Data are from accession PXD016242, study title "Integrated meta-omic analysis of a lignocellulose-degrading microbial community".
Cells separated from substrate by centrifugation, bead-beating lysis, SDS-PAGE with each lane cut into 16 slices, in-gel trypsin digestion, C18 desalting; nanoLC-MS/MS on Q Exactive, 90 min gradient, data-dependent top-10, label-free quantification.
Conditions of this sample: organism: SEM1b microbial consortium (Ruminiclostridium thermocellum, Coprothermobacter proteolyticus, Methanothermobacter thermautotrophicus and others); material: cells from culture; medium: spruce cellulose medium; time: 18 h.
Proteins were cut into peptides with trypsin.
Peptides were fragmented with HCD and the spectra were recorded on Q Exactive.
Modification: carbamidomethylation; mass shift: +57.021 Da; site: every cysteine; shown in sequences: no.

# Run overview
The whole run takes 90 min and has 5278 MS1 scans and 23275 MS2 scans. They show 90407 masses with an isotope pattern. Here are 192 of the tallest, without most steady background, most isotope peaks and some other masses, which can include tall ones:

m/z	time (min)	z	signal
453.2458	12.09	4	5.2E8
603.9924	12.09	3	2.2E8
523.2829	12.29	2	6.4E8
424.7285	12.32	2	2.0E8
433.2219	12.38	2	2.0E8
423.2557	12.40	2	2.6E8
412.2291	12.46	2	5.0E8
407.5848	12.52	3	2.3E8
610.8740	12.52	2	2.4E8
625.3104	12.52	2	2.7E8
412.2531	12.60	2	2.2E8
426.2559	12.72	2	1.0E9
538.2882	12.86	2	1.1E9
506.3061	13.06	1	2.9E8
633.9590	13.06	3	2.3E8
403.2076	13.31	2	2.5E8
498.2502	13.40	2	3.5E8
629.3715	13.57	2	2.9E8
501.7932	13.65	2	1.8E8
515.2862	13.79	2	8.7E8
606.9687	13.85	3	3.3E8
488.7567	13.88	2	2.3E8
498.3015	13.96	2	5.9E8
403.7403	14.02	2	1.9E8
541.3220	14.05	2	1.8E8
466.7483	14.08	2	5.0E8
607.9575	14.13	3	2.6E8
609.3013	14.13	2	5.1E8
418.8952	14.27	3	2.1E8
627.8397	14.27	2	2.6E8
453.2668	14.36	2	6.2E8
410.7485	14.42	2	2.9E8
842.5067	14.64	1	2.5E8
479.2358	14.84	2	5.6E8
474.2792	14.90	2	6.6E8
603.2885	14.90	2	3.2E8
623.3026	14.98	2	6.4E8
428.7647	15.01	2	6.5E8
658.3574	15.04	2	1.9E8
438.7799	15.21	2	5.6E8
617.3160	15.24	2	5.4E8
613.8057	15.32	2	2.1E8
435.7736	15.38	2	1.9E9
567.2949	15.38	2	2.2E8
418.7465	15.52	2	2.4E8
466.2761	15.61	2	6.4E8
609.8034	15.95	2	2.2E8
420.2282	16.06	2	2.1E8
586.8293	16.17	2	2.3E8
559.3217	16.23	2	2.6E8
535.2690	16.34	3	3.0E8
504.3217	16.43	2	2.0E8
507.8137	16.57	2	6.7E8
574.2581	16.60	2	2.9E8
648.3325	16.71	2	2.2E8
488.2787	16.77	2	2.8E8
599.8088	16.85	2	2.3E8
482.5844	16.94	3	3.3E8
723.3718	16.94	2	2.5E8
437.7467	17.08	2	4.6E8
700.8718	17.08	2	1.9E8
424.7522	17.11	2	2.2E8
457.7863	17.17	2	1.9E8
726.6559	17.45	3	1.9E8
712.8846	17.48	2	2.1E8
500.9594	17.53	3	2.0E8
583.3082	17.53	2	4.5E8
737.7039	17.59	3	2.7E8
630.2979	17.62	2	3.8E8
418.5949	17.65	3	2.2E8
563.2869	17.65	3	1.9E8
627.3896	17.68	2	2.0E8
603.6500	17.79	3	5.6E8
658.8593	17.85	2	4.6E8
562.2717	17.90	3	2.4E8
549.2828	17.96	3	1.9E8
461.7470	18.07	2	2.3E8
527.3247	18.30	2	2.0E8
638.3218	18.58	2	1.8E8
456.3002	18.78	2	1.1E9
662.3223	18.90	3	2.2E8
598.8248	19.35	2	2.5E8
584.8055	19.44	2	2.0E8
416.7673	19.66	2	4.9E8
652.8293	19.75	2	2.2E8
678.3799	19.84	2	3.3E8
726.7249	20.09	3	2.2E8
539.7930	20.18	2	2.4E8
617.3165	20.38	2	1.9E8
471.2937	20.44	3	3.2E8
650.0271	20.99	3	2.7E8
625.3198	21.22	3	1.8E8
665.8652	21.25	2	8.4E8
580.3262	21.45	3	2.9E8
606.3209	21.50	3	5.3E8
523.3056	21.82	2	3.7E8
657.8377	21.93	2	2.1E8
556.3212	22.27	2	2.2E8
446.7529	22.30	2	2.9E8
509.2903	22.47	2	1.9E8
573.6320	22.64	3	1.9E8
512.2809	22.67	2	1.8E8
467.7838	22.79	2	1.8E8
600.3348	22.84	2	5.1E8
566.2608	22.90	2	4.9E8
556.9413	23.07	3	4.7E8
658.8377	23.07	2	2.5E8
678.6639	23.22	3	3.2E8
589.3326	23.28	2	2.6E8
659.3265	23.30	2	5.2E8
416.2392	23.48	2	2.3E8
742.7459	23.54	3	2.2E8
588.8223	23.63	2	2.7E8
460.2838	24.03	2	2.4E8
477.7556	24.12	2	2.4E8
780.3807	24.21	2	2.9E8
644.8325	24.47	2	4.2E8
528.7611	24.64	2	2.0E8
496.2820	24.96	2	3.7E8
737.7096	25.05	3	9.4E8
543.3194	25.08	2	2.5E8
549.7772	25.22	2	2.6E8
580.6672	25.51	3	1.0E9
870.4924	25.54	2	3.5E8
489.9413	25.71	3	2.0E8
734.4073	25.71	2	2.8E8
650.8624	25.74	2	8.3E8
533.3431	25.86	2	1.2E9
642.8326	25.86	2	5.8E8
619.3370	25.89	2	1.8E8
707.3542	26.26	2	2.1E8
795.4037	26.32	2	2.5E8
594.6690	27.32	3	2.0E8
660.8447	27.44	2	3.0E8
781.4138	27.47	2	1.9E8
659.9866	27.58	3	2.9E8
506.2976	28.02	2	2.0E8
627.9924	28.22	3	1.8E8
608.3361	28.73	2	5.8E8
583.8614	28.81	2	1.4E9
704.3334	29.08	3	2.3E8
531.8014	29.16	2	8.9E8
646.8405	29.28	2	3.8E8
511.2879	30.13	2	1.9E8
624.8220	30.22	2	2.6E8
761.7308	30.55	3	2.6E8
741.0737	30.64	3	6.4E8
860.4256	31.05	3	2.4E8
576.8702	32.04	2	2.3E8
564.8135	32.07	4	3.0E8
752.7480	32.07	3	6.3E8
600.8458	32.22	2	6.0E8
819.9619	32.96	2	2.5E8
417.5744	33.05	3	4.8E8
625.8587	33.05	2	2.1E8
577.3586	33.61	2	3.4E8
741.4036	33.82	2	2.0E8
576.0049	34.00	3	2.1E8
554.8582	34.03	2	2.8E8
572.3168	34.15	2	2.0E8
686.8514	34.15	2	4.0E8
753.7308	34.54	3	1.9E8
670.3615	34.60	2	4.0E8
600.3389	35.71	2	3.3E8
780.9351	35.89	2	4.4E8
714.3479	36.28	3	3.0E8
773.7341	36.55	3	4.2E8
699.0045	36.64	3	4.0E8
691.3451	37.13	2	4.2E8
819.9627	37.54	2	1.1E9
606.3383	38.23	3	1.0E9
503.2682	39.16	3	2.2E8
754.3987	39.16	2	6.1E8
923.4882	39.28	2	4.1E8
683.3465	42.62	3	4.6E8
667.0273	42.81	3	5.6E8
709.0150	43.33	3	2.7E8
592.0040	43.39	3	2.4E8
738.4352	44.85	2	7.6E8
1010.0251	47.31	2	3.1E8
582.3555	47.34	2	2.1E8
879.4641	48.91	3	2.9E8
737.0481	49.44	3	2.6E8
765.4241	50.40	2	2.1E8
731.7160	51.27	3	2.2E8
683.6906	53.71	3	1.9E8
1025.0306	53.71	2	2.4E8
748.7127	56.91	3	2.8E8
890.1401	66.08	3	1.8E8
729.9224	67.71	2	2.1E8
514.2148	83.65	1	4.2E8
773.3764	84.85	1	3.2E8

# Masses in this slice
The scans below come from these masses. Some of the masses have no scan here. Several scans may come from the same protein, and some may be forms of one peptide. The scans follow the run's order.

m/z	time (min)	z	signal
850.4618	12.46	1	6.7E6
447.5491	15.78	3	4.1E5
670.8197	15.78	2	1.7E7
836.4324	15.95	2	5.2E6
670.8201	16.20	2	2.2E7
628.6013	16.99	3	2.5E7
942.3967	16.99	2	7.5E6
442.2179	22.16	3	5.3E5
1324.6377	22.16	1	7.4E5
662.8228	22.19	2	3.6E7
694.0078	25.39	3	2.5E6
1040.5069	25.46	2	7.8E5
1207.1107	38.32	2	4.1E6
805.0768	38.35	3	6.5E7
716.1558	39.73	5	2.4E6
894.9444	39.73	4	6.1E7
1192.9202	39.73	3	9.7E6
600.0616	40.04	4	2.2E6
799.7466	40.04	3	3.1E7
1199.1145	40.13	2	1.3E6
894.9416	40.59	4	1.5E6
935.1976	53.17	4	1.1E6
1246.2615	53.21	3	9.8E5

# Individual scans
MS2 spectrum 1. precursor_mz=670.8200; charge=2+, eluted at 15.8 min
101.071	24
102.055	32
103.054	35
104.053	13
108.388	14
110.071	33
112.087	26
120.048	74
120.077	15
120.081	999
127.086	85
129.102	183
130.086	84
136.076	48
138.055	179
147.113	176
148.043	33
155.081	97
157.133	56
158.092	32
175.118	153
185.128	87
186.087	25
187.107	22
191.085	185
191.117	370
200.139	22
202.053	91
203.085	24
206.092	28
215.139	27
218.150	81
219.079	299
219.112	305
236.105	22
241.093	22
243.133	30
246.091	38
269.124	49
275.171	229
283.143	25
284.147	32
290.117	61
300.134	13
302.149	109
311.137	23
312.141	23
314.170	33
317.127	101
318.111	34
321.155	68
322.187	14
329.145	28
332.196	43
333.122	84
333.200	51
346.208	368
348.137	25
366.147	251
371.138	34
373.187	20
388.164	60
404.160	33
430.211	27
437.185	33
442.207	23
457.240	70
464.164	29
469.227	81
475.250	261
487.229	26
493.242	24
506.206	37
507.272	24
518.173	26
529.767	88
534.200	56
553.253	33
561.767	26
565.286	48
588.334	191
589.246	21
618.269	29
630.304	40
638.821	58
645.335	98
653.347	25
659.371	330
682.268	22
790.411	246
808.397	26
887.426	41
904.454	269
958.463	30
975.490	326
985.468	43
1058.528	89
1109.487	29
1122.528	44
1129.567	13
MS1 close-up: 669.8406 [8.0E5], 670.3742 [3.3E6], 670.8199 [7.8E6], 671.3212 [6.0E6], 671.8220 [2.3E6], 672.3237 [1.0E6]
Labelled peaks:
mz,ion
147.113,y1
218.150,y2
275.171,y3
346.208,y4
475.250,y5
588.334,y6
659.371,y7
790.411,y8
904.454,y9
975.490,y10
1122.528,y11
561.767,y11^2
219.112,b2
366.147,b3
437.185,b4
682.268,b6
129.102,y1-18
130.086,y1-17
200.139,y2-18
457.240,y5-18
887.426,y9-17
958.463,y10-17
1058.528,y11-64
529.767,y11-64^2
553.253,y11-17^2
1129.567,y12-64
302.149,b3-64
348.137,b3-18
373.187,b4-64
487.229,b5-64
534.200,b5-17
618.269,b6-64
191.117,a2
638.821,precursor-64^2
157.133,int AI-28
158.092,int AN-28
185.128,int AI
186.087,int AN
191.085,int AM(ox)-28
203.085,int MA
215.139,int IE-28
219.079,int AM(ox)
243.133,int IE
246.091,int NM
290.117,int AM(ox)A
314.170,int AIE
317.127,int ANM
329.145,int EAGA
333.122,int M(ox)AN
388.164,int ANMA
404.160,int AM(ox)AN
430.211,int NMAI
464.164,int M(ox)ANM
102.055,immonium E
104.053,immonium M
120.081,immonium F
Shortlist:
1. FAM(ox)ANMAIEAGAK (prob. 0.99)

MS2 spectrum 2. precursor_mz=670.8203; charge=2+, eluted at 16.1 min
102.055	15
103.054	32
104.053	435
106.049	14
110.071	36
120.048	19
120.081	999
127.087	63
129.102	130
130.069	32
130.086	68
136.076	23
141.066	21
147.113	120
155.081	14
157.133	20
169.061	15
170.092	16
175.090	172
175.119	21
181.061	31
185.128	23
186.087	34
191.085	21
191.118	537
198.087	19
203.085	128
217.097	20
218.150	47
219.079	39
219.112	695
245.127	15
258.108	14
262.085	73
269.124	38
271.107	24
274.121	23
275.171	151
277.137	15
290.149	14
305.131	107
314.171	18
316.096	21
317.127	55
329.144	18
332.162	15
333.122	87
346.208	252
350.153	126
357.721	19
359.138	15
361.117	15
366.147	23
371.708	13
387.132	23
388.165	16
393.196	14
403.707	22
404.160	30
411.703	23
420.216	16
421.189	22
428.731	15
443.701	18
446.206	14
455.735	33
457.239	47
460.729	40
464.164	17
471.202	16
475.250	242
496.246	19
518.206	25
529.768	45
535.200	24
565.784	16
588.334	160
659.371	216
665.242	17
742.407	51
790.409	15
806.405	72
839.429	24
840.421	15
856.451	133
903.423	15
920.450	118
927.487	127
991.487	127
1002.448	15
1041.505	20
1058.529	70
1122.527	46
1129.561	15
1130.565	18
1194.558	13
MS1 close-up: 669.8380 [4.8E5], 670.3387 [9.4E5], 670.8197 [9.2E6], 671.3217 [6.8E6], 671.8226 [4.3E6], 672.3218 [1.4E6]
The same precursor as scan 1 and at about the same time. A modification may sit on another residue here, which would move the fragments between the two sites. Shared peaks include scan 1's y1, y2, y3, y4, y5, y6, y7 and y11.
Labelled peaks:
mz,ion
147.113,y1
218.150,y2
275.171,y3
346.208,y4
475.250,y5
588.334,y6
659.371,y7
806.405,y8
403.707,y8^2
920.450,y9
460.729,y9^2
991.487,y10
496.246,y10^2
1122.527,y11
219.112,b2
350.153,b3
421.189,b4
129.102,y1-18
130.086,y1-17
457.239,y5-18
742.407,y8-64
371.708,y8-64^2
856.451,y9-64
903.423,y9-17
428.731,y9-64^2
927.487,y10-64
1058.529,y11-64
1129.561,y12-64
518.206,b5-17
665.242,b6-17
191.118,a2
393.196,a4
157.133,int AI-28
175.090,int AM-28
185.128,int AI
186.087,int AN
191.085,int M(ox)A-28
203.085,int AM
219.079,int M(ox)A
258.108,int EAG
262.085,int NM(ox)
274.121,int AMA
314.171,int AIE
317.127,int MAN
329.144,int EAGA
332.162,int M(ox)AI
333.122,int ANM(ox)
388.165,int AMAN
404.160,int ANM(ox)A
446.206,int NM(ox)AI
464.164,int MANM(ox)
102.055,immonium E
104.053,immonium M
120.081,immonium F
1130.565,y12-64 13C
Shortlist:
1. FAMANM(ox)AIEAGAK (prob. 0.99)

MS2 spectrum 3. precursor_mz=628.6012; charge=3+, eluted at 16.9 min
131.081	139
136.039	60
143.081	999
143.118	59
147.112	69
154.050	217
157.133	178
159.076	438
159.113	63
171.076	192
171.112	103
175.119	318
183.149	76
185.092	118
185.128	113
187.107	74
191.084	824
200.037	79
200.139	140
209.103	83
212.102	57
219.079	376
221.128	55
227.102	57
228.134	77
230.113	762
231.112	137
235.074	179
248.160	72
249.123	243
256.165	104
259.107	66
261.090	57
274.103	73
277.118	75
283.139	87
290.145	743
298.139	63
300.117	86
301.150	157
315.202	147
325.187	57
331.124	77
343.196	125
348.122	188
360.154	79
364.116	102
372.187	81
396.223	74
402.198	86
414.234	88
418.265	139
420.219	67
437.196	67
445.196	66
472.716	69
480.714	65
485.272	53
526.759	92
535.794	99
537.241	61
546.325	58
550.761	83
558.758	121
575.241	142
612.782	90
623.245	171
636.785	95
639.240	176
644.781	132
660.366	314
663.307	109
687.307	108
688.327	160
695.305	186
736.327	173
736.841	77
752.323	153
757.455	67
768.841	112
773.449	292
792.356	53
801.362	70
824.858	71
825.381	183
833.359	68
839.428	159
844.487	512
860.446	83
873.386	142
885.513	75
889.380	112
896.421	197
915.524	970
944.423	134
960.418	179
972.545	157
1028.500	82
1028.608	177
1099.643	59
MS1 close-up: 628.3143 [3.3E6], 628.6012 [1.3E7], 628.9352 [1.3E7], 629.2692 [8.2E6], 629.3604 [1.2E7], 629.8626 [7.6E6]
Labelled peaks:
mz,ion
175.119,y1
290.145,y2
639.240,y5
752.323,y6
889.380,y7
445.196,y7^2
960.418,y8
480.714,y8^2
558.758,y10^2
644.781,y12^2
695.305,y13^2
768.841,y14^2
833.359,y15^2
219.079,b2
348.122,b3
575.241,y5-64
688.327,y6-64
825.381,y7-64
896.421,y8-64
526.759,y10-64^2
612.782,y12-64^2
663.307,y13-64^2
736.841,y14-64^2
801.362,y15-64^2
191.084,a2
228.134,int GVA
274.103,int TGD
331.124,int TGDG
Shortlist:
1. SMEFTGDGVAHLSM(ox)DDR (prob. 0.99)

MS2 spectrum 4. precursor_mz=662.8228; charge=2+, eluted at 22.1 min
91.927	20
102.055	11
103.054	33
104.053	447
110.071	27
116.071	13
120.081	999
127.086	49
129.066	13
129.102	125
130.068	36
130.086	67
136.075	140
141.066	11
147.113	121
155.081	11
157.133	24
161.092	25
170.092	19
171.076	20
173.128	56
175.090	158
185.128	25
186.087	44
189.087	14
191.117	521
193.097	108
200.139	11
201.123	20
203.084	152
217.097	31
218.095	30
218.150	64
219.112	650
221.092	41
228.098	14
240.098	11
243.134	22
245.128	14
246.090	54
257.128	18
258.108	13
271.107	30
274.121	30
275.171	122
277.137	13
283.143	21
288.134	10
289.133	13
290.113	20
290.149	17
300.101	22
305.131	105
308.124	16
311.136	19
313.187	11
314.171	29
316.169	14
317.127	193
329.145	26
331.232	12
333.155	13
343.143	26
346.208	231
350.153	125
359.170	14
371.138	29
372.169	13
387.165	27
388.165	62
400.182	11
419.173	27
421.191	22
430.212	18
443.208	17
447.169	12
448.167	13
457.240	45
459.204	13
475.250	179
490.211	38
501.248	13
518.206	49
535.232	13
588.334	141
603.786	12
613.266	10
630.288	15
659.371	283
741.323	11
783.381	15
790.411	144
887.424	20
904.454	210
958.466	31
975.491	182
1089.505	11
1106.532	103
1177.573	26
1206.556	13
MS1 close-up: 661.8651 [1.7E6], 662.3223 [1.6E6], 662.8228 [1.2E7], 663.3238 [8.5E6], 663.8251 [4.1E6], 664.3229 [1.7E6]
Against scan 1, this peptide measures about 15.99 Da lighter. The peaks in common include scan 1's y3, y4, y5, y6, y7, y8, y9 and y10. Moved by the same mass: that scan's b3 to 350.153, b4 to 421.191, y11 to 1106.532.
Labelled peaks:
mz,ion
147.113,y1
218.150,y2
275.171,y3
346.208,y4
475.250,y5
588.334,y6
659.371,y7
790.411,y8
904.454,y9
975.491,y10
1106.532,y11
1177.573,y12
219.112,b2
350.153,b3
421.191,b4
535.232,b5
129.102,y1-18
130.086,y1-17
200.139,y2-18
201.123,y2-17
457.240,y5-18
887.424,y9-17
958.466,y10-17
518.206,b5-17
191.117,a2
129.066,int AG
157.133,int AI-28
175.090,int AM-28
185.128,int AI
186.087,int AN
203.084,int AM
218.095,int NM-28
240.098,int EAG-18
243.134,int IE
246.090,int NM
258.108,int EAG
274.121,int AMA
314.171,int AIE
316.169,int MAI
317.127,int MAN
329.145,int EAGA
388.165,int AMAN
430.212,int NMAI
448.167,int MANM
102.055,immonium E
104.053,immonium M
120.081,immonium F
Shortlist:
1. FAMANMAIEAGAK (prob. 0.99)

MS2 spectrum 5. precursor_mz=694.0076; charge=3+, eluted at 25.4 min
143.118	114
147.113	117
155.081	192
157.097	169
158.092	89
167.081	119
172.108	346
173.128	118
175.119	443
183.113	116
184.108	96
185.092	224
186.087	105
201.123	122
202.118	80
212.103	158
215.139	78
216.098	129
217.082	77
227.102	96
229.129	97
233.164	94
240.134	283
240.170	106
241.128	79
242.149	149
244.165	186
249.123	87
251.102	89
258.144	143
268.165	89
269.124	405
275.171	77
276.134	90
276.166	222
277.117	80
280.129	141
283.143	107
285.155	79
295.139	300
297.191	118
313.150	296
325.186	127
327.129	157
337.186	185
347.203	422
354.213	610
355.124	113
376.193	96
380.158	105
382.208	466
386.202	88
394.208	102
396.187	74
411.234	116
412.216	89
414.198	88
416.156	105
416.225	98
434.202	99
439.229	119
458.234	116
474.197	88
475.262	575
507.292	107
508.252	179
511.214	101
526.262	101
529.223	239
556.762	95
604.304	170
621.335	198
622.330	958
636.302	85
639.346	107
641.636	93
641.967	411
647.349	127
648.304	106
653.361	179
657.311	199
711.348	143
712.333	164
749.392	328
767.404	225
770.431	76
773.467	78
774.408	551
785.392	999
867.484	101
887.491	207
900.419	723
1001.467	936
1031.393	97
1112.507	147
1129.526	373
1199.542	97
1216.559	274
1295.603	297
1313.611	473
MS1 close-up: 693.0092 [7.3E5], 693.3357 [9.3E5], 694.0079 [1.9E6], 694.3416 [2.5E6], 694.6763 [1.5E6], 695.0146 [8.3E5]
Labelled peaks:
mz,ion
175.119,y1
276.166,y2
347.203,y3
475.262,y4
622.330,y5
785.392,y6
900.419,y7
1001.467,y8
1129.526,y9
1216.559,y10
1313.611,y11
657.311,y11^2
212.103,b3
269.124,b4
382.208,b5
439.229,b6
526.262,b7
639.346,b8
767.404,b9
158.092,y1-17
458.234,y4-17
229.129,y4-18^2
1112.507,y9-17
648.304,y11-18^2
712.333,y12-18^2
508.252,b7-18
621.335,b8-18
749.392,b9-18
184.108,a3
241.128,a4
354.213,a5
411.234,a6
155.081,int GP
157.097,int PS-28
167.081,int PS-18
173.128,int SI-28
183.113,int SI-18
185.092,int PS
201.123,int SI
216.098,int SQ
217.082,int TD
240.134,int LGS-18
242.149,int IQ
258.144,int LGS
268.165,int PGL
276.134,int FQ
295.139,int QPS-18
313.150,int QPS
325.186,int GPGL
386.202,int GSIQ
412.216,int PGLGS
414.198,int PSQT
529.223,int PSQTD
Shortlist:
1. GGPGLGSIQPSQTDYFQATR (prob. 0.99)

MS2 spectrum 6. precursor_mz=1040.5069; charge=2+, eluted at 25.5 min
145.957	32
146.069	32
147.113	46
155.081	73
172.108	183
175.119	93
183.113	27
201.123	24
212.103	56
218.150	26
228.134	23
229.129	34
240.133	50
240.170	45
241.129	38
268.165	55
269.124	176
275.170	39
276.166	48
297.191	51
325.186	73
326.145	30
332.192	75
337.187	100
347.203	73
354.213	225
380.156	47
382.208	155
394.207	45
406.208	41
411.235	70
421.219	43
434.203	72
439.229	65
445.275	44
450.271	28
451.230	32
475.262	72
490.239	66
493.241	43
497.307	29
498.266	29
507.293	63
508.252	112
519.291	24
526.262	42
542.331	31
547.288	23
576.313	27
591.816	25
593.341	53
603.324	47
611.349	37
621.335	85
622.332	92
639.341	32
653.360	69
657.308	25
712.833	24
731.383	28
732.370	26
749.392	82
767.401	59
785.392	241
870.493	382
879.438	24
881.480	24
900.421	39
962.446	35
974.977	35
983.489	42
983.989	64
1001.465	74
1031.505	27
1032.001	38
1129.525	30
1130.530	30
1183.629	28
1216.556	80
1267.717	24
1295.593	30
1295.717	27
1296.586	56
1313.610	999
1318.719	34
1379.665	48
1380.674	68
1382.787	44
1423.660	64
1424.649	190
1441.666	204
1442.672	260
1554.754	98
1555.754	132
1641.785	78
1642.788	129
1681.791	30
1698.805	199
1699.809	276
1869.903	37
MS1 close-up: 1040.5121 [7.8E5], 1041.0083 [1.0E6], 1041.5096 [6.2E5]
The same neutral mass as scan 5, in a different charge state and at about the same time. The peaks in common include that scan's y5, y6, y7, y8, y9, y10, y11 and y11^2.
Labelled peaks:
mz,ion
175.119,y1
276.166,y2
347.203,y3
475.262,y4
622.332,y5
785.392,y6
900.421,y7
1001.465,y8
1129.525,y9
1216.556,y10
1313.610,y11
657.308,y11^2
1441.666,y12
1554.754,y13
1641.785,y14
1698.805,y15
983.489,y18^2
212.103,b3
269.124,b4
382.208,b5
439.229,b6
526.262,b7
639.341,b8
767.401,b9
1295.593,y11-18
1296.586,y11-17
1423.660,y12-18
1424.649,y12-17
1681.791,y15-17
974.977,y18-17^2
421.219,b6-18
508.252,b7-18
621.335,b8-18
749.392,b9-18
241.129,a4
354.213,a5
411.235,a6
498.266,a7
611.349,a8
1031.505,precursor-18^2
1032.001,precursor-17^2
155.081,int GP
183.113,int SI-18
201.123,int SI
228.134,int GLG
268.165,int PGL
325.186,int GPGL
983.989,y18^2 13C
1130.530,y9 13C
1442.672,y12 13C
1555.754,y13 13C
1642.788,y14 13C
1699.809,y15 13C
Shortlist:
1. GGPGLGSIQPSQTDYFQATR (prob. 0.99)

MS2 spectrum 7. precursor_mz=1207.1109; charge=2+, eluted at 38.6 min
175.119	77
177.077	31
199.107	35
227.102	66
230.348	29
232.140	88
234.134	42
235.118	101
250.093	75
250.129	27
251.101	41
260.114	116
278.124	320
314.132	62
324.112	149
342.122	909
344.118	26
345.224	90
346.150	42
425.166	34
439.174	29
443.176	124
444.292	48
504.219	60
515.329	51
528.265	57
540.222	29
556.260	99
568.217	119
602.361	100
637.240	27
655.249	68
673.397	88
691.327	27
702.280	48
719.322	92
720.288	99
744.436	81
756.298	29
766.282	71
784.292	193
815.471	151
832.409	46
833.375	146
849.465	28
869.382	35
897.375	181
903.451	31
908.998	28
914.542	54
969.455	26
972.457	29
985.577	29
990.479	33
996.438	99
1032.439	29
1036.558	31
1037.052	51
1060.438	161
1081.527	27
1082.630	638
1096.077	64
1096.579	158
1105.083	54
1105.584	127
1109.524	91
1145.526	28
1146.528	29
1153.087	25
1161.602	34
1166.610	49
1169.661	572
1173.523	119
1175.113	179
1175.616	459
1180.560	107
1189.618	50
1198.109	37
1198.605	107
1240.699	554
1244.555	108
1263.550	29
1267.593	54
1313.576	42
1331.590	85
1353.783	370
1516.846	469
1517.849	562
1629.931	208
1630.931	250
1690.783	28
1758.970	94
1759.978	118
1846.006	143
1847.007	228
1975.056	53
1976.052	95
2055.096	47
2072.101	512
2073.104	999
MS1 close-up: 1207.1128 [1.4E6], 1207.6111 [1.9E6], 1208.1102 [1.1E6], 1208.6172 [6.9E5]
Labelled peaks:
mz,ion
175.119,y1
232.140,y2
345.224,y3
444.292,y4
515.329,y5
602.361,y6
673.397,y7
744.436,y8
815.471,y9
914.542,y10
985.577,y11
1082.630,y12
1169.661,y13
1240.699,y14
1353.783,y15
1516.846,y16
1629.931,y17
1758.970,y18
1846.006,y19
1975.056,y20
2072.101,y21
1036.558,y21^2
1105.083,y22^2
342.122,b3
439.174,b4
568.217,b5
655.249,b6
784.292,b7
897.375,b8
1060.438,b9
1173.523,b10
1244.555,b11
1331.590,b12
1096.077,y22-18^2
1096.579,y22-17^2
278.124,b3-64
324.112,b3-18
504.219,b5-64
637.240,b6-18
766.282,b7-18
833.375,b8-64
996.438,b9-64
1109.524,b10-64
1180.560,b11-64
1267.593,b12-64
1313.576,b12-18
314.132,a3
540.222,a5
756.298,a7
869.382,a8
1032.439,a9
1145.526,a10
1175.113,precursor-64^2
1198.109,precursor-18^2
1198.605,precursor-17^2
199.107,int PE-28
227.102,int PE
235.118,int HP
443.176,int PESE
556.260,int PESEI
719.322,int PESEIY
1037.052,y21^2 13C
1105.584,y22^2 13C
1146.528,a10 13C
1175.616,precursor-64^2 13C
1517.849,y16 13C
1630.931,y17 13C
1759.978,y18 13C
1847.007,y19 13C
1976.052,y20 13C
2073.104,y21 13C
Shortlist:
1. M(ox)GHPESEIYLASPAVAAASAVLGR (prob. 0.99)

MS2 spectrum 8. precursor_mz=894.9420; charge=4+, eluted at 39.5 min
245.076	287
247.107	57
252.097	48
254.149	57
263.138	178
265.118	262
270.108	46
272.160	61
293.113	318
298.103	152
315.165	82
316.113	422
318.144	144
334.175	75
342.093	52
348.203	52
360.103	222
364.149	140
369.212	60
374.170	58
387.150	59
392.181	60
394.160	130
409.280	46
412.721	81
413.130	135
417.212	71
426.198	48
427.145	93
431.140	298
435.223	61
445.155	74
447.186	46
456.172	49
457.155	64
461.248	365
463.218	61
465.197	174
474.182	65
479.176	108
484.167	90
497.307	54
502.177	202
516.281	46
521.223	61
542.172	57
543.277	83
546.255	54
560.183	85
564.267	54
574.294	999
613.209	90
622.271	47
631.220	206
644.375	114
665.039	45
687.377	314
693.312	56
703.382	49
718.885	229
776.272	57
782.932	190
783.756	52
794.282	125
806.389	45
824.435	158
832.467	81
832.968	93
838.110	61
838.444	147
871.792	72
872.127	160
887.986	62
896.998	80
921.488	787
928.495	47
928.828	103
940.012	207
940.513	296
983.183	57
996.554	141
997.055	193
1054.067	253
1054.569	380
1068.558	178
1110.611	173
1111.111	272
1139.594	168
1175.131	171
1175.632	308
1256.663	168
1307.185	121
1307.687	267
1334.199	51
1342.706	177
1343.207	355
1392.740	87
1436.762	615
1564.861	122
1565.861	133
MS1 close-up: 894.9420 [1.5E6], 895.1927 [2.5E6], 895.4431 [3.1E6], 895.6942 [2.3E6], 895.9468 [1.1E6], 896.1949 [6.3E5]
Labelled peaks:
mz,ion
574.294,y5
687.377,y6
824.435,y7
412.721,y7^2
921.488,y8
461.248,y8^2
1068.558,y9
1139.594,y10
1436.762,y13
718.885,y13^2
1564.861,y14
782.932,y14^2
832.467,y15^2
940.012,y17^2
996.554,y18^2
1054.067,y19^2
1110.611,y20^2
1175.131,y21^2
783.756,y21^3
1256.663,y22^2
838.110,y22^3
1307.185,y23^2
871.792,y23^3
1342.706,y24^2
928.495,y25^3
316.113,b3
431.140,b4
502.177,b5
631.220,b6
794.282,b7
887.986,y16-17^2
1334.199,y24-17^2
298.103,b3-18
413.130,b4-18
484.167,b5-18
613.209,b6-18
776.272,b7-18
474.182,a5
245.076,int DE
247.107,int TY-18
254.149,int VAT-18
263.138,int YV
265.118,int TY
272.160,int VAT
293.113,int EY
315.165,int SQV
334.175,int YVA
342.093,int DED-18
348.203,int PHL
360.103,int DED
364.149,int AEY
369.212,int PTVA
374.170,int EYV-18
392.181,int EYV
394.160,int TYE
435.223,int YVAT
445.155,int EDAE
463.218,int AEYV
465.197,int ATYE
479.176,int DAEY
516.281,int PTVAF
521.223,int YEID
832.968,y15^2 13C
838.444,y22^3 13C
872.127,y23^3 13C
928.828,y25^3 13C
940.513,y17^2 13C
997.055,y18^2 13C
1054.569,y19^2 13C
1111.111,y20^2 13C
1175.632,y21^2 13C
1307.687,y23^2 13C
1343.207,y24^2 13C
1565.861,y14 13C
Shortlist:
1. ADEDAEYVATYEIDLSQVKPTVAFPHLPSNTR (prob. 0.99)

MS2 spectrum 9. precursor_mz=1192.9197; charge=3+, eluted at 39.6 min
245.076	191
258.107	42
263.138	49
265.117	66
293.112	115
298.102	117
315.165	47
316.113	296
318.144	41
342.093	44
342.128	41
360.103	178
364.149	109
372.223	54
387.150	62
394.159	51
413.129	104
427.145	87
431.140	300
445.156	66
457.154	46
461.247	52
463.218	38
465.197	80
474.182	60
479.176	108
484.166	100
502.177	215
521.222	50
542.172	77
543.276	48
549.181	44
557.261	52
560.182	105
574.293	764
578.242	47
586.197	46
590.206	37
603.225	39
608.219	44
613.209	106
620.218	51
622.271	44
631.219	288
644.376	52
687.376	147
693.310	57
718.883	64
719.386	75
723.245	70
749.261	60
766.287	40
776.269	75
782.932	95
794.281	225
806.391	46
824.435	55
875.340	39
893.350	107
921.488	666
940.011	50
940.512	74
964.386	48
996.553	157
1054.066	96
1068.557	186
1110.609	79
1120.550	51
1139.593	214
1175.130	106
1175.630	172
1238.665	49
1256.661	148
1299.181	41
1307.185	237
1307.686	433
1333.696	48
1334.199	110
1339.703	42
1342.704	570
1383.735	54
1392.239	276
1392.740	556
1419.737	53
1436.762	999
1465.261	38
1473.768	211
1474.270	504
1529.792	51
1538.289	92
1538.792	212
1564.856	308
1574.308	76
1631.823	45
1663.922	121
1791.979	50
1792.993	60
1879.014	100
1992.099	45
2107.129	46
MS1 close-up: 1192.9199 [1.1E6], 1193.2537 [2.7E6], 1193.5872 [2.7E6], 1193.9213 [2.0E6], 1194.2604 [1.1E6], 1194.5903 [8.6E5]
Same neutral mass as scan 8, at another charge and at about the same time. Recurring here: that scan's y17^2, y18^2, y19^2, y20^2, y21^2, y22^2, y23^2 and y24^2.
Labelled peaks:
mz,ion
574.293,y5
687.376,y6
824.435,y7
921.488,y8
461.247,y8^2
1068.557,y9
1139.593,y10
1238.665,y11
1339.703,y12
1436.762,y13
718.883,y13^2
1564.856,y14
782.932,y14^2
1663.922,y15
1791.979,y16
1879.014,y17
940.011,y17^2
1992.099,y18
996.553,y18^2
2107.129,y19
1054.066,y19^2
1110.609,y20^2
1175.130,y21^2
1256.661,y22^2
1307.185,y23^2
1342.704,y24^2
1392.239,y25^2
1473.768,y26^2
1538.289,y27^2
316.113,b3
431.140,b4
502.177,b5
631.219,b6
794.281,b7
893.350,b8
964.386,b9
557.261,y5-17
1419.737,y13-17
1333.696,y24-18^2
1334.199,y24-17^2
1383.735,y25-17^2
1465.261,y26-17^2
298.102,b3-18
413.129,b4-18
484.166,b5-18
613.209,b6-18
776.269,b7-18
875.340,b8-18
474.182,a5
603.225,a6
766.287,a7
245.076,int DE
263.138,int YV
265.117,int TY
293.112,int EY
315.165,int SQV
342.093,int DED-18
360.103,int DED
364.149,int AEY
394.159,int TYE
445.156,int EDAE
463.218,int AEYV
465.197,int ATYE
479.176,int DAEY
521.222,int YEID
719.386,y13^2 13C
940.512,y17^2 13C
1175.630,y21^2 13C
1307.686,y23^2 13C
1392.740,y25^2 13C
1474.270,y26^2 13C
1538.792,y27^2 13C
1792.993,y16 13C
Shortlist:
1. ADEDAEYVATYEIDLSQVKPTVAFPHLPSNTR (prob. 0.99)

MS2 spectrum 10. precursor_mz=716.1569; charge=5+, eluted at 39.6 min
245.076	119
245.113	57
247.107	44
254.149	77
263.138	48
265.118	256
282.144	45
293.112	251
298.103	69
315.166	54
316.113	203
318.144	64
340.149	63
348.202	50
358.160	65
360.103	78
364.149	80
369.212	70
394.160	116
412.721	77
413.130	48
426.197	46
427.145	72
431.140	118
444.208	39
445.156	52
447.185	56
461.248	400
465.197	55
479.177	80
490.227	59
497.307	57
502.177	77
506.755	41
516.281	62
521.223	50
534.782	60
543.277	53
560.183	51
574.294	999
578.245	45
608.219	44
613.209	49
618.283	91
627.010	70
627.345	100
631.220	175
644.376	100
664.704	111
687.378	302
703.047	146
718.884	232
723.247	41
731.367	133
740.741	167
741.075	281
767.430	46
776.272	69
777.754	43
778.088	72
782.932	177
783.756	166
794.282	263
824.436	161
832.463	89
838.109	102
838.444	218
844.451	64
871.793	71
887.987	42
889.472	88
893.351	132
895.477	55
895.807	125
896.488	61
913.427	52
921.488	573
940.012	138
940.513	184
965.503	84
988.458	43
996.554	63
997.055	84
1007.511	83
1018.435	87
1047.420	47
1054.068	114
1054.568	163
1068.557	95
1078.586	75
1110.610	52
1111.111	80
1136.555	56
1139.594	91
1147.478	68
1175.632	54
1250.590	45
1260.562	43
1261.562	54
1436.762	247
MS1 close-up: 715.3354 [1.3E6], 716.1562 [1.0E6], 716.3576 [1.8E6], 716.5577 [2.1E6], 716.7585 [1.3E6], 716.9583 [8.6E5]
The same neutral mass as scan 8, at another charge and at about the same time. Shared peaks include scan 8's y15^2, y17^2, y18^2, y19^2, y20^2, y21^3, y22^3 and y23^3.
Labelled peaks:
mz,ion
574.294,y5
687.378,y6
824.436,y7
412.721,y7^2
921.488,y8
461.248,y8^2
1068.557,y9
534.782,y9^2
1139.594,y10
1436.762,y13
718.884,y13^2
782.932,y14^2
832.463,y15^2
896.488,y16^2
940.012,y17^2
627.010,y17^3
996.554,y18^2
664.704,y18^3
1054.068,y19^2
703.047,y19^3
1110.610,y20^2
740.741,y20^3
783.756,y21^3
838.109,y22^3
871.793,y23^3
895.477,y24^3
316.113,b3
431.140,b4
502.177,b5
631.220,b6
794.282,b7
893.351,b8
887.987,y16-17^2
298.103,b3-18
413.130,b4-18
613.209,b6-18
776.272,b7-18
1047.420,b10-18
245.076,int DE
247.107,int TY-18
263.138,int YV
265.118,int TY
293.112,int EY
315.166,int SQV
340.149,int EID-18
348.202,int PHL
358.160,int EID
360.103,int DED
364.149,int AEY
369.212,int PTVA
394.160,int TYE
444.208,int DLSQ
445.156,int EDAE
465.197,int ATYE
479.177,int DAEY
516.281,int PTVAF
521.223,int YEID
627.345,y17^3 13C
741.075,y20^3 13C
838.444,y22^3 13C
895.807,y24^3 13C
940.513,y17^2 13C
997.055,y18^2 13C
1054.568,y19^2 13C
1111.111,y20^2 13C
Shortlist:
1. ADEDAEYVATYEIDLSQVKPTVAFPHLPSNTR (prob. 0.99)

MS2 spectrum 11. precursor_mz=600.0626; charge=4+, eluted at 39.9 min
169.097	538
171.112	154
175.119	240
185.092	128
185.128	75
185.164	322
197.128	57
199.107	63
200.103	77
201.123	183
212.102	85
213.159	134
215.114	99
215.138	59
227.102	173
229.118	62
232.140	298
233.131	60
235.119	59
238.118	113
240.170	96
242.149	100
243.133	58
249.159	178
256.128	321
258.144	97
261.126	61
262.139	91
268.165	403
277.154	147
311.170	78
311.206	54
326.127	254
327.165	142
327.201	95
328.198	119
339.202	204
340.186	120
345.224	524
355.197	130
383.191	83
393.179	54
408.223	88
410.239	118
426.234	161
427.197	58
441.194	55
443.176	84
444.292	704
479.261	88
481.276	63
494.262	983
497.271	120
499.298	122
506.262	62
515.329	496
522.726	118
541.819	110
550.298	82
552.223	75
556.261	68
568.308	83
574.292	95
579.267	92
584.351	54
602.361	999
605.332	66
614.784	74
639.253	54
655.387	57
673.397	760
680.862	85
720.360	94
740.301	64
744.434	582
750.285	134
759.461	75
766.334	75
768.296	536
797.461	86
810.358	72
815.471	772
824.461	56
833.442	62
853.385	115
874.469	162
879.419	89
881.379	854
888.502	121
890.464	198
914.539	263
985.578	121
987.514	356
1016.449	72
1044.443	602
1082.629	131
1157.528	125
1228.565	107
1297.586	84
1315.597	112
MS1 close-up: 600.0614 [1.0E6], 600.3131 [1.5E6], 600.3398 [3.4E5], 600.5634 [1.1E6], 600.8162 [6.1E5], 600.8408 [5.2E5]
Against scan 7, the neutral mass is about 15.99 Da lighter. The peaks in common include that scan's y5, y6, y7, y8, y9, y10, y11 and y12. Moved by the same mass: that scan's b3 to 326.127, b5 to 552.223, b6 to 639.253, b7 to 768.296, b8 to 881.379.
Labelled peaks:
mz,ion
175.119,y1
232.140,y2
345.224,y3
444.292,y4
515.329,y5
602.361,y6
673.397,y7
744.434,y8
815.471,y9
914.539,y10
985.578,y11
1082.629,y12
541.819,y12^2
326.127,b3
552.223,b5
639.253,b6
768.296,b7
881.379,b8
441.194,b8^2
1044.443,b9
522.726,b9^2
1157.528,b10
579.267,b10^2
1228.565,b11
614.784,b11^2
1315.597,b12
215.114,y2-17
328.198,y3-17
584.351,y6-18
655.387,y7-18
797.461,y9-18
750.285,b7-18
1297.586,b12-18
740.301,a7
853.385,a8
1016.449,a9
169.097,int PA
171.112,int AV
185.092,int SP
185.128,int LA
185.164,int VL-28
199.107,int PE-28
213.159,int VL
215.138,int EI-28
227.102,int PE
235.119,int HP
238.118,int ASP-18
242.149,int AVA
243.133,int EI
249.159,int IY-28
256.128,int ASP
258.144,int SAV
268.165,int PAV
277.154,int IY
327.165,int ASPA
339.202,int PAVA
355.197,int SPAV
410.239,int PAVAA
443.176,int PESE
481.276,int PAVAAA
556.261,int PESEI
Shortlist:
1. MGHPESEIYLASPAVAAASAVLGR (prob. 0.99)

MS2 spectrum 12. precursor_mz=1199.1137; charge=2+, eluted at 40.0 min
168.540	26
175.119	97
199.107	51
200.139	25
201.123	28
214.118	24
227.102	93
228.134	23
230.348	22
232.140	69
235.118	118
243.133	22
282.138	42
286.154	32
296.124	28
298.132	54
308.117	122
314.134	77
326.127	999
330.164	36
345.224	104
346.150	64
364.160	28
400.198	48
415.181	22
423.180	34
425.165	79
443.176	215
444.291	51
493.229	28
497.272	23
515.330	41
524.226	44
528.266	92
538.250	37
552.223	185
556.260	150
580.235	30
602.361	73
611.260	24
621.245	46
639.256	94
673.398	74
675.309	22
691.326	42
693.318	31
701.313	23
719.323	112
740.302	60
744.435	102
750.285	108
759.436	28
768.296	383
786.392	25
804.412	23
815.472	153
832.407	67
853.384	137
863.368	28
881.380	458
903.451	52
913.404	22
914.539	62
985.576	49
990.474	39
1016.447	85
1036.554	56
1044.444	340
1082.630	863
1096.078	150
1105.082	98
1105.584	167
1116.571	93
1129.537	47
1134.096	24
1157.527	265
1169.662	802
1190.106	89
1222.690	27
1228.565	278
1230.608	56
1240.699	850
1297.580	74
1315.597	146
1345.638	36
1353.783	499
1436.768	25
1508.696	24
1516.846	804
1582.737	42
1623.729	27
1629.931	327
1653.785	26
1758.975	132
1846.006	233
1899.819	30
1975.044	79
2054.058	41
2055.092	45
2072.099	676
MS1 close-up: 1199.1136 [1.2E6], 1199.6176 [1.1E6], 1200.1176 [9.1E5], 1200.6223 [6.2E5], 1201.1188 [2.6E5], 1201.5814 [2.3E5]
The same neutral mass as scan 11, in a different charge state and at about the same time. The peaks in common include scan 11's y5, y6, y7, y8, y9, y10, y11 and y12.
Labelled peaks:
mz,ion
175.119,y1
232.140,y2
345.224,y3
444.291,y4
515.330,y5
602.361,y6
673.398,y7
744.435,y8
815.472,y9
914.539,y10
985.576,y11
1082.630,y12
1169.662,y13
1240.699,y14
1353.783,y15
1516.846,y16
1629.931,y17
1758.975,y18
1846.006,y19
1975.044,y20
2072.099,y21
1036.554,y21^2
1105.082,y22^2
326.127,b3
423.180,b4
552.223,b5
639.256,b6
768.296,b7
881.380,b8
1044.444,b9
1157.527,b10
1228.565,b11
1315.597,b12
1653.785,b16
1222.690,y14-18
1096.078,y22-18^2
308.117,b3-18
621.245,b6-18
750.285,b7-18
863.368,b8-18
1297.580,b12-18
298.132,a3
524.226,a5
611.260,a6
740.302,a7
853.384,a8
1016.447,a9
1129.537,a10
1190.106,precursor-18^2
199.107,int PE-28
214.118,int AAA
227.102,int PE
235.118,int HP
243.133,int EI
296.124,int PES-18
314.134,int PES
330.164,int SEI
346.150,int HPE-18
364.160,int HPE
443.176,int PESE
493.229,int SEIY
556.260,int PESEI
719.323,int PESEIY
1105.584,y22^2 13C
Shortlist:
1. MGHPESEIYLASPAVAAASAVLGR (prob. 0.99)

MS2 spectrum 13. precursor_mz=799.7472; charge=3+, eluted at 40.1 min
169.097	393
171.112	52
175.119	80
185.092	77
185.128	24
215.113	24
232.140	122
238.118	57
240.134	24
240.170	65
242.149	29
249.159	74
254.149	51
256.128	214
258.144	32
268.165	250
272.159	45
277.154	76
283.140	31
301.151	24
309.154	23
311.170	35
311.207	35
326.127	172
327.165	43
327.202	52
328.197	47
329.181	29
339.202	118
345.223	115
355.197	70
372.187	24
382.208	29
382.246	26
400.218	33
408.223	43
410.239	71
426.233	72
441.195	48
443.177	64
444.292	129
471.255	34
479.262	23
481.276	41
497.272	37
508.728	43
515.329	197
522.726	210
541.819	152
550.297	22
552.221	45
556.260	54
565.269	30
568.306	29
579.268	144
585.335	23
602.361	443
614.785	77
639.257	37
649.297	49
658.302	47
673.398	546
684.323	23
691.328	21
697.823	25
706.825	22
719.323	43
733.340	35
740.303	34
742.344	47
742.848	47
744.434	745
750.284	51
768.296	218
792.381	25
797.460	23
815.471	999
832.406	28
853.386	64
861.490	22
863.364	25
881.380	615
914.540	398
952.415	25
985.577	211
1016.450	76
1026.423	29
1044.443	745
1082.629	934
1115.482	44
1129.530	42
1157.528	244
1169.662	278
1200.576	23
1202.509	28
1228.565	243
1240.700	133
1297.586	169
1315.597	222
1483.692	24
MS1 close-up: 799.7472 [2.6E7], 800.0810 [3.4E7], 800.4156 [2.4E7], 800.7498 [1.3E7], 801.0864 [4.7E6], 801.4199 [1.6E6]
The same neutral mass as scan 11, at another charge and at about the same time. The peaks in common include scan 11's y6, y7, y8, y9, y10, y11, y12 and y12^2.
Labelled peaks:
mz,ion
175.119,y1
232.140,y2
345.223,y3
444.292,y4
515.329,y5
602.361,y6
673.398,y7
744.434,y8
815.471,y9
914.540,y10
985.577,y11
1082.629,y12
541.819,y12^2
1169.662,y13
585.335,y13^2
1240.700,y14
326.127,b3
552.221,b5
639.257,b6
768.296,b7
881.380,b8
441.195,b8^2
1044.443,b9
522.726,b9^2
1157.528,b10
579.268,b10^2
1228.565,b11
614.785,b11^2
1315.597,b12
658.302,b12^2
706.825,b13^2
1483.692,b14
742.344,b14^2
215.113,y2-17
328.197,y3-17
797.460,y9-18
750.284,b7-18
863.364,b8-18
1297.586,b12-18
649.297,b12-18^2
697.823,b13-18^2
733.340,b14-18^2
740.303,a7
853.386,a8
1016.450,a9
1129.530,a10
1200.576,a11
169.097,int PA
171.112,int AV
185.092,int SP
185.128,int LA
238.118,int ASP-18
240.134,int SAV-18
242.149,int AVA
249.159,int IY-28
254.149,int LAS-18
256.128,int ASP
258.144,int SAV
268.165,int PAV
272.159,int LAS
277.154,int IY
301.151,int AAAS
327.165,int ASPA
329.181,int ASAV
339.202,int PAVA
355.197,int SPAV
410.239,int PAVAA
443.177,int PESE
481.276,int PAVAAA
556.260,int PESEI
719.323,int PESEIY
742.848,b14^2 13C
Shortlist:
1. MGHPESEIYLASPAVAAASAVLGR (prob. 0.99)

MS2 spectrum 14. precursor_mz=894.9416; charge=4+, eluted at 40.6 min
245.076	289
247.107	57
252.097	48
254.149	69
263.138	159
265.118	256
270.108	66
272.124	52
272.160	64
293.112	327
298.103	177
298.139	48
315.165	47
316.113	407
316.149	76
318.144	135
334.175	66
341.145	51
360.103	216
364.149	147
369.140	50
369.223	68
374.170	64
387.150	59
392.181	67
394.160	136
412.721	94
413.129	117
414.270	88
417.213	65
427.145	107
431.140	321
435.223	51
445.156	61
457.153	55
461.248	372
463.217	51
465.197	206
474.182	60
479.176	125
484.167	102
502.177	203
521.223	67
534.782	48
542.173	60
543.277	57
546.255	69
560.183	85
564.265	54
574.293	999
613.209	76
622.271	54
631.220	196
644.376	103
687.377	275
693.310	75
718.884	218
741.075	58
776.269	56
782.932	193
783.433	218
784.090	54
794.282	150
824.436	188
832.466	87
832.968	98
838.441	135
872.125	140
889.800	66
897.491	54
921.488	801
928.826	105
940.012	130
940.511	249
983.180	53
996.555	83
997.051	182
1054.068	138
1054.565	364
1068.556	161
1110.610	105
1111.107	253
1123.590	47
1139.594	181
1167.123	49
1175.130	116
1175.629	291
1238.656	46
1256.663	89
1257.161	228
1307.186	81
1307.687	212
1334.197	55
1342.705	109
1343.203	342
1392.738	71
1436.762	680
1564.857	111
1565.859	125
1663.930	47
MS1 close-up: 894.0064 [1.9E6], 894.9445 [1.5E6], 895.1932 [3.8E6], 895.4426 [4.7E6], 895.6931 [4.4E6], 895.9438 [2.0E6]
The same neutral mass as scan 9, at another charge. The peaks in common include that scan's y17^2, y18^2, y19^2, y20^2, y21^2, y22^2, y23^2 and y24^2.
Labelled peaks:
mz,ion
574.293,y5
687.377,y6
824.436,y7
412.721,y7^2
921.488,y8
461.248,y8^2
1068.556,y9
534.782,y9^2
1139.594,y10
1238.656,y11
1436.762,y13
718.884,y13^2
1564.857,y14
782.932,y14^2
1663.930,y15
832.466,y15^2
940.012,y17^2
996.555,y18^2
1054.068,y19^2
1110.610,y20^2
1175.130,y21^2
1256.663,y22^2
1307.186,y23^2
1342.705,y24^2
316.113,b3
431.140,b4
502.177,b5
631.220,b6
794.282,b7
1334.197,y24-17^2
298.103,b3-18
413.129,b4-18
484.167,b5-18
613.209,b6-18
776.269,b7-18
474.182,a5
245.076,int DE
247.107,int TY-18
254.149,int VAT-18
263.138,int YV
265.118,int TY
272.160,int VAT
293.112,int EY
298.139,int DLS-18
315.165,int SQV
316.149,int DLS
334.175,int YVA
360.103,int DED
364.149,int AEY
374.170,int EYV-18
392.181,int EYV
394.160,int TYE
435.223,int YVAT
445.156,int EDAE
463.217,int AEYV
465.197,int ATYE
479.176,int DAEY
521.223,int YEID
783.433,y14^2 13C
832.968,y15^2 13C
940.511,y17^2 13C
997.051,y18^2 13C
1111.107,y20^2 13C
1175.629,y21^2 13C
1257.161,y22^2 13C
1307.687,y23^2 13C
1565.859,y14 13C
Shortlist:
1. ADEDAEYVATYEIDLSQVKPTVAFPHLPSNTR (prob. 0.99)

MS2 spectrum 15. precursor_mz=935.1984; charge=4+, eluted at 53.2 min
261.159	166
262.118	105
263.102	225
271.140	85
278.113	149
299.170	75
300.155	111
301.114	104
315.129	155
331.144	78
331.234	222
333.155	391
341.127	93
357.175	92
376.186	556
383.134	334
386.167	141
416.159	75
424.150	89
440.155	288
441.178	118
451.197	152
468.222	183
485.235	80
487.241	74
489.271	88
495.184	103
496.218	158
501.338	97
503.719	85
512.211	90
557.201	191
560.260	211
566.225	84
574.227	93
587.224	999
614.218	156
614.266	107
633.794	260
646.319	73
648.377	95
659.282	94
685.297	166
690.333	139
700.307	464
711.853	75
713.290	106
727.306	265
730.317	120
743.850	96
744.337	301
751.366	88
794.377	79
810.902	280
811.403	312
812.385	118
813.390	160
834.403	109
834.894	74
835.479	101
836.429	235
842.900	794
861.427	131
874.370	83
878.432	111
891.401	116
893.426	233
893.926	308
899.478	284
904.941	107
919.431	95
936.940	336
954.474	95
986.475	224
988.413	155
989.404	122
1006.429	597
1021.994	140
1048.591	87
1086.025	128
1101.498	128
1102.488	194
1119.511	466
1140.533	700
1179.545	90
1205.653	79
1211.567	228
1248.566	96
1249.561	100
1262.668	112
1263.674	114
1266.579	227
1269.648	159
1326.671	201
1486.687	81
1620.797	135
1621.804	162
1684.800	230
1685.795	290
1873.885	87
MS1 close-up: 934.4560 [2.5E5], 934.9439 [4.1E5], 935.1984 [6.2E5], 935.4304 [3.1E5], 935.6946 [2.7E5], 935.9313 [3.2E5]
Labelled peaks:
mz,ion
331.234,y3
501.338,y5
648.377,y6
899.478,y9
1269.648,y12
1326.671,y13
1486.687,y14
743.850,y14^2
794.377,y15^2
1684.800,y16
842.900,y16^2
893.426,y17^2
936.940,y18^2
986.475,y19^2
1021.994,y20^2
1086.025,y22^2
1179.545,y34^3
331.144,b3
574.227,b5
744.337,b7
891.401,b8
1006.429,b9
1119.511,b10
1266.579,b11
835.479,y9-64
1205.653,y12-64
1262.668,y13-64
711.853,y14-64^2
1620.797,y16-64
810.902,y16-64^2
861.427,y17-64^2
904.941,y18-64^2
954.474,y19-64^2
557.201,b5-17
614.218,b6-17
727.306,b7-17
874.370,b8-17
988.413,b9-18
989.404,b9-17
1101.498,b10-18
1102.488,b10-17
1248.566,b11-18
1249.561,b11-17
271.140,int AGAA
299.170,int GAAV
300.155,int EGL
301.114,int NEG
315.129,int DAGA
357.175,int IDAG
376.186,int LFD
416.159,int PTCG
489.271,int LFDI
811.403,y16-64^2 13C
893.926,y17^2 13C
1263.674,y13-64 13C
1621.804,y16-64 13C
1685.795,y16 13C
Shortlist:
1. QAMNEGLFDIFIDAGAAVSTPTCGPCLGGHM(ox)GILAK at M+2 (prob. 0.99)

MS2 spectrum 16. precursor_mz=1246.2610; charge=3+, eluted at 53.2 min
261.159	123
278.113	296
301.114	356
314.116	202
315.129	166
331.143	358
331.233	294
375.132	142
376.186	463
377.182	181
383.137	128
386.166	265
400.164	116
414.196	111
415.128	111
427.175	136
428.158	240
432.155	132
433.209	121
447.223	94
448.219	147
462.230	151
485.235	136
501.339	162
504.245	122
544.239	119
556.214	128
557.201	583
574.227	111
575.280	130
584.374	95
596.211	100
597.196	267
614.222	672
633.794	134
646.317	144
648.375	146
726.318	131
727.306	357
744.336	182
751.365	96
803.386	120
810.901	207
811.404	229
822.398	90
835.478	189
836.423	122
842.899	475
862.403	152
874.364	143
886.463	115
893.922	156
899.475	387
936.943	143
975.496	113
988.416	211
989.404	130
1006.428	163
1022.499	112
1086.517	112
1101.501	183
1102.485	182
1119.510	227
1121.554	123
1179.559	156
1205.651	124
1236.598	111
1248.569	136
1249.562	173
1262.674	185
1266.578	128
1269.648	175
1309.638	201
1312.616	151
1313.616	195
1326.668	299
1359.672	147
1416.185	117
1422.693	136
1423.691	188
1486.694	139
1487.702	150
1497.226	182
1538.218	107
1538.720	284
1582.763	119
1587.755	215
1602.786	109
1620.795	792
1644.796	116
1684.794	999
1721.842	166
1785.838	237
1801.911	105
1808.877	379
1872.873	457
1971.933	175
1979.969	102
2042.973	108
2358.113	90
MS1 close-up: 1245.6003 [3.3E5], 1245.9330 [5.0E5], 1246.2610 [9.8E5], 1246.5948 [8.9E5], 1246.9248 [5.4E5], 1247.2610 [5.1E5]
Labelled peaks:
mz,ion
331.233,y3
501.339,y5
648.375,y6
899.475,y9
1269.648,y12
1326.668,y13
1486.694,y14
1587.755,y15
1684.794,y16
842.899,y16^2
1785.838,y17
1872.873,y18
936.943,y18^2
1971.933,y19
2042.973,y20
1179.559,y34^3
331.143,b3
574.227,b5
744.336,b7
1006.428,b9
1119.510,b10
1266.578,b11
584.374,y6-64
835.478,y9-64
1205.651,y12-64
1309.638,y13-17
1422.693,y14-64
1620.795,y16-64
810.901,y16-64^2
1721.842,y17-64
1808.877,y18-64
1487.702,y29-18^2
314.116,b3-17
427.175,b4-18
428.158,b4-17
556.214,b5-18
557.201,b5-17
614.222,b6-17
726.318,b7-18
727.306,b7-17
988.416,b9-18
989.404,b9-17
1101.501,b10-18
1102.485,b10-17
1248.569,b11-18
1249.562,b11-17
261.159,int LF
301.114,int NEG
315.129,int DAGA
375.132,int MNE
376.186,int LFD
414.196,int NEGL
432.155,int MNEG
433.209,int GLFD
447.223,int EGLF
811.404,y16-64^2 13C
1423.691,y14-64 13C
Shortlist:
1. QAMNEGLFDIFIDAGAAVSTPTCGPCLGGHM(ox)GILAK at M+1 (prob. 0.99)

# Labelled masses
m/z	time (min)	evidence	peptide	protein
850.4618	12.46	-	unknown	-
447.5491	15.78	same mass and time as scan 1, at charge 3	FAM(ox)ANMAIEAGAK	leuC
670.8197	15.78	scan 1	FAM(ox)ANMAIEAGAK	leuC
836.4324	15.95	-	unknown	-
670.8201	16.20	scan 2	FAMANM(ox)AIEAGAK	leuC
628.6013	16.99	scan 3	SMEFTGDGVAHLSM(ox)DDR	leuC
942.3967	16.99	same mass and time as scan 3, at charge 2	SMEFTGDGVAHLSM(ox)DDR	leuC
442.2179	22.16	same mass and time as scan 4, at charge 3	FAMANMAIEAGAK	leuC
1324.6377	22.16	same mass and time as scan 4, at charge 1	FAMANMAIEAGAK	leuC
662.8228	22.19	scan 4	FAMANMAIEAGAK	leuC
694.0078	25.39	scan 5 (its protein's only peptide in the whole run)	GGPGLGSIQPSQTDYFQATR	2-oxoglutarate ferredoxin oxidoreductase subunit alpha (A0A1H2VD18) (rests on one peptide)
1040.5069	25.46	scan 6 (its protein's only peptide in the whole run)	GGPGLGSIQPSQTDYFQATR	2-oxoglutarate ferredoxin oxidoreductase subunit alpha (A0A1H2VD18) (rests on one peptide)
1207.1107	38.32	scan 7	M(ox)GHPESEIYLASPAVAAASAVLGR	leuC
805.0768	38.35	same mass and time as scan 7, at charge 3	M(ox)GHPESEIYLASPAVAAASAVLGR	leuC
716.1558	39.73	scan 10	ADEDAEYVATYEIDLSQVKPTVAFPHLPSNTR	leuC
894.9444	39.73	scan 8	ADEDAEYVATYEIDLSQVKPTVAFPHLPSNTR	leuC
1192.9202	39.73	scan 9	ADEDAEYVATYEIDLSQVKPTVAFPHLPSNTR	leuC
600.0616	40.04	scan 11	MGHPESEIYLASPAVAAASAVLGR	leuC
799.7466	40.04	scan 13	MGHPESEIYLASPAVAAASAVLGR	leuC
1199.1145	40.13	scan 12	MGHPESEIYLASPAVAAASAVLGR	leuC
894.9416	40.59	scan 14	ADEDAEYVATYEIDLSQVKPTVAFPHLPSNTR	leuC
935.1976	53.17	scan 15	QAMNEGLFDIFIDAGAAVSTPTCGPCLGGHM(ox)GILAK at M+2	leuC
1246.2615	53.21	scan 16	QAMNEGLFDIFIDAGAAVSTPTCGPCLGGHM(ox)GILAK at M+1	leuC

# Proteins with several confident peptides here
- Scans 1, 2, 3, 4, 7, 8, 9, 10, 11, 12, 13, 14, 15 and 16: 5 peptides of 3-isopropylmalate dehydratase large subunit (leuC, A3DHI4, Acetivibrio thermocellus). These scans cover residues 195-224, 251-282, 338-373 and 389-412 of its 419 residues.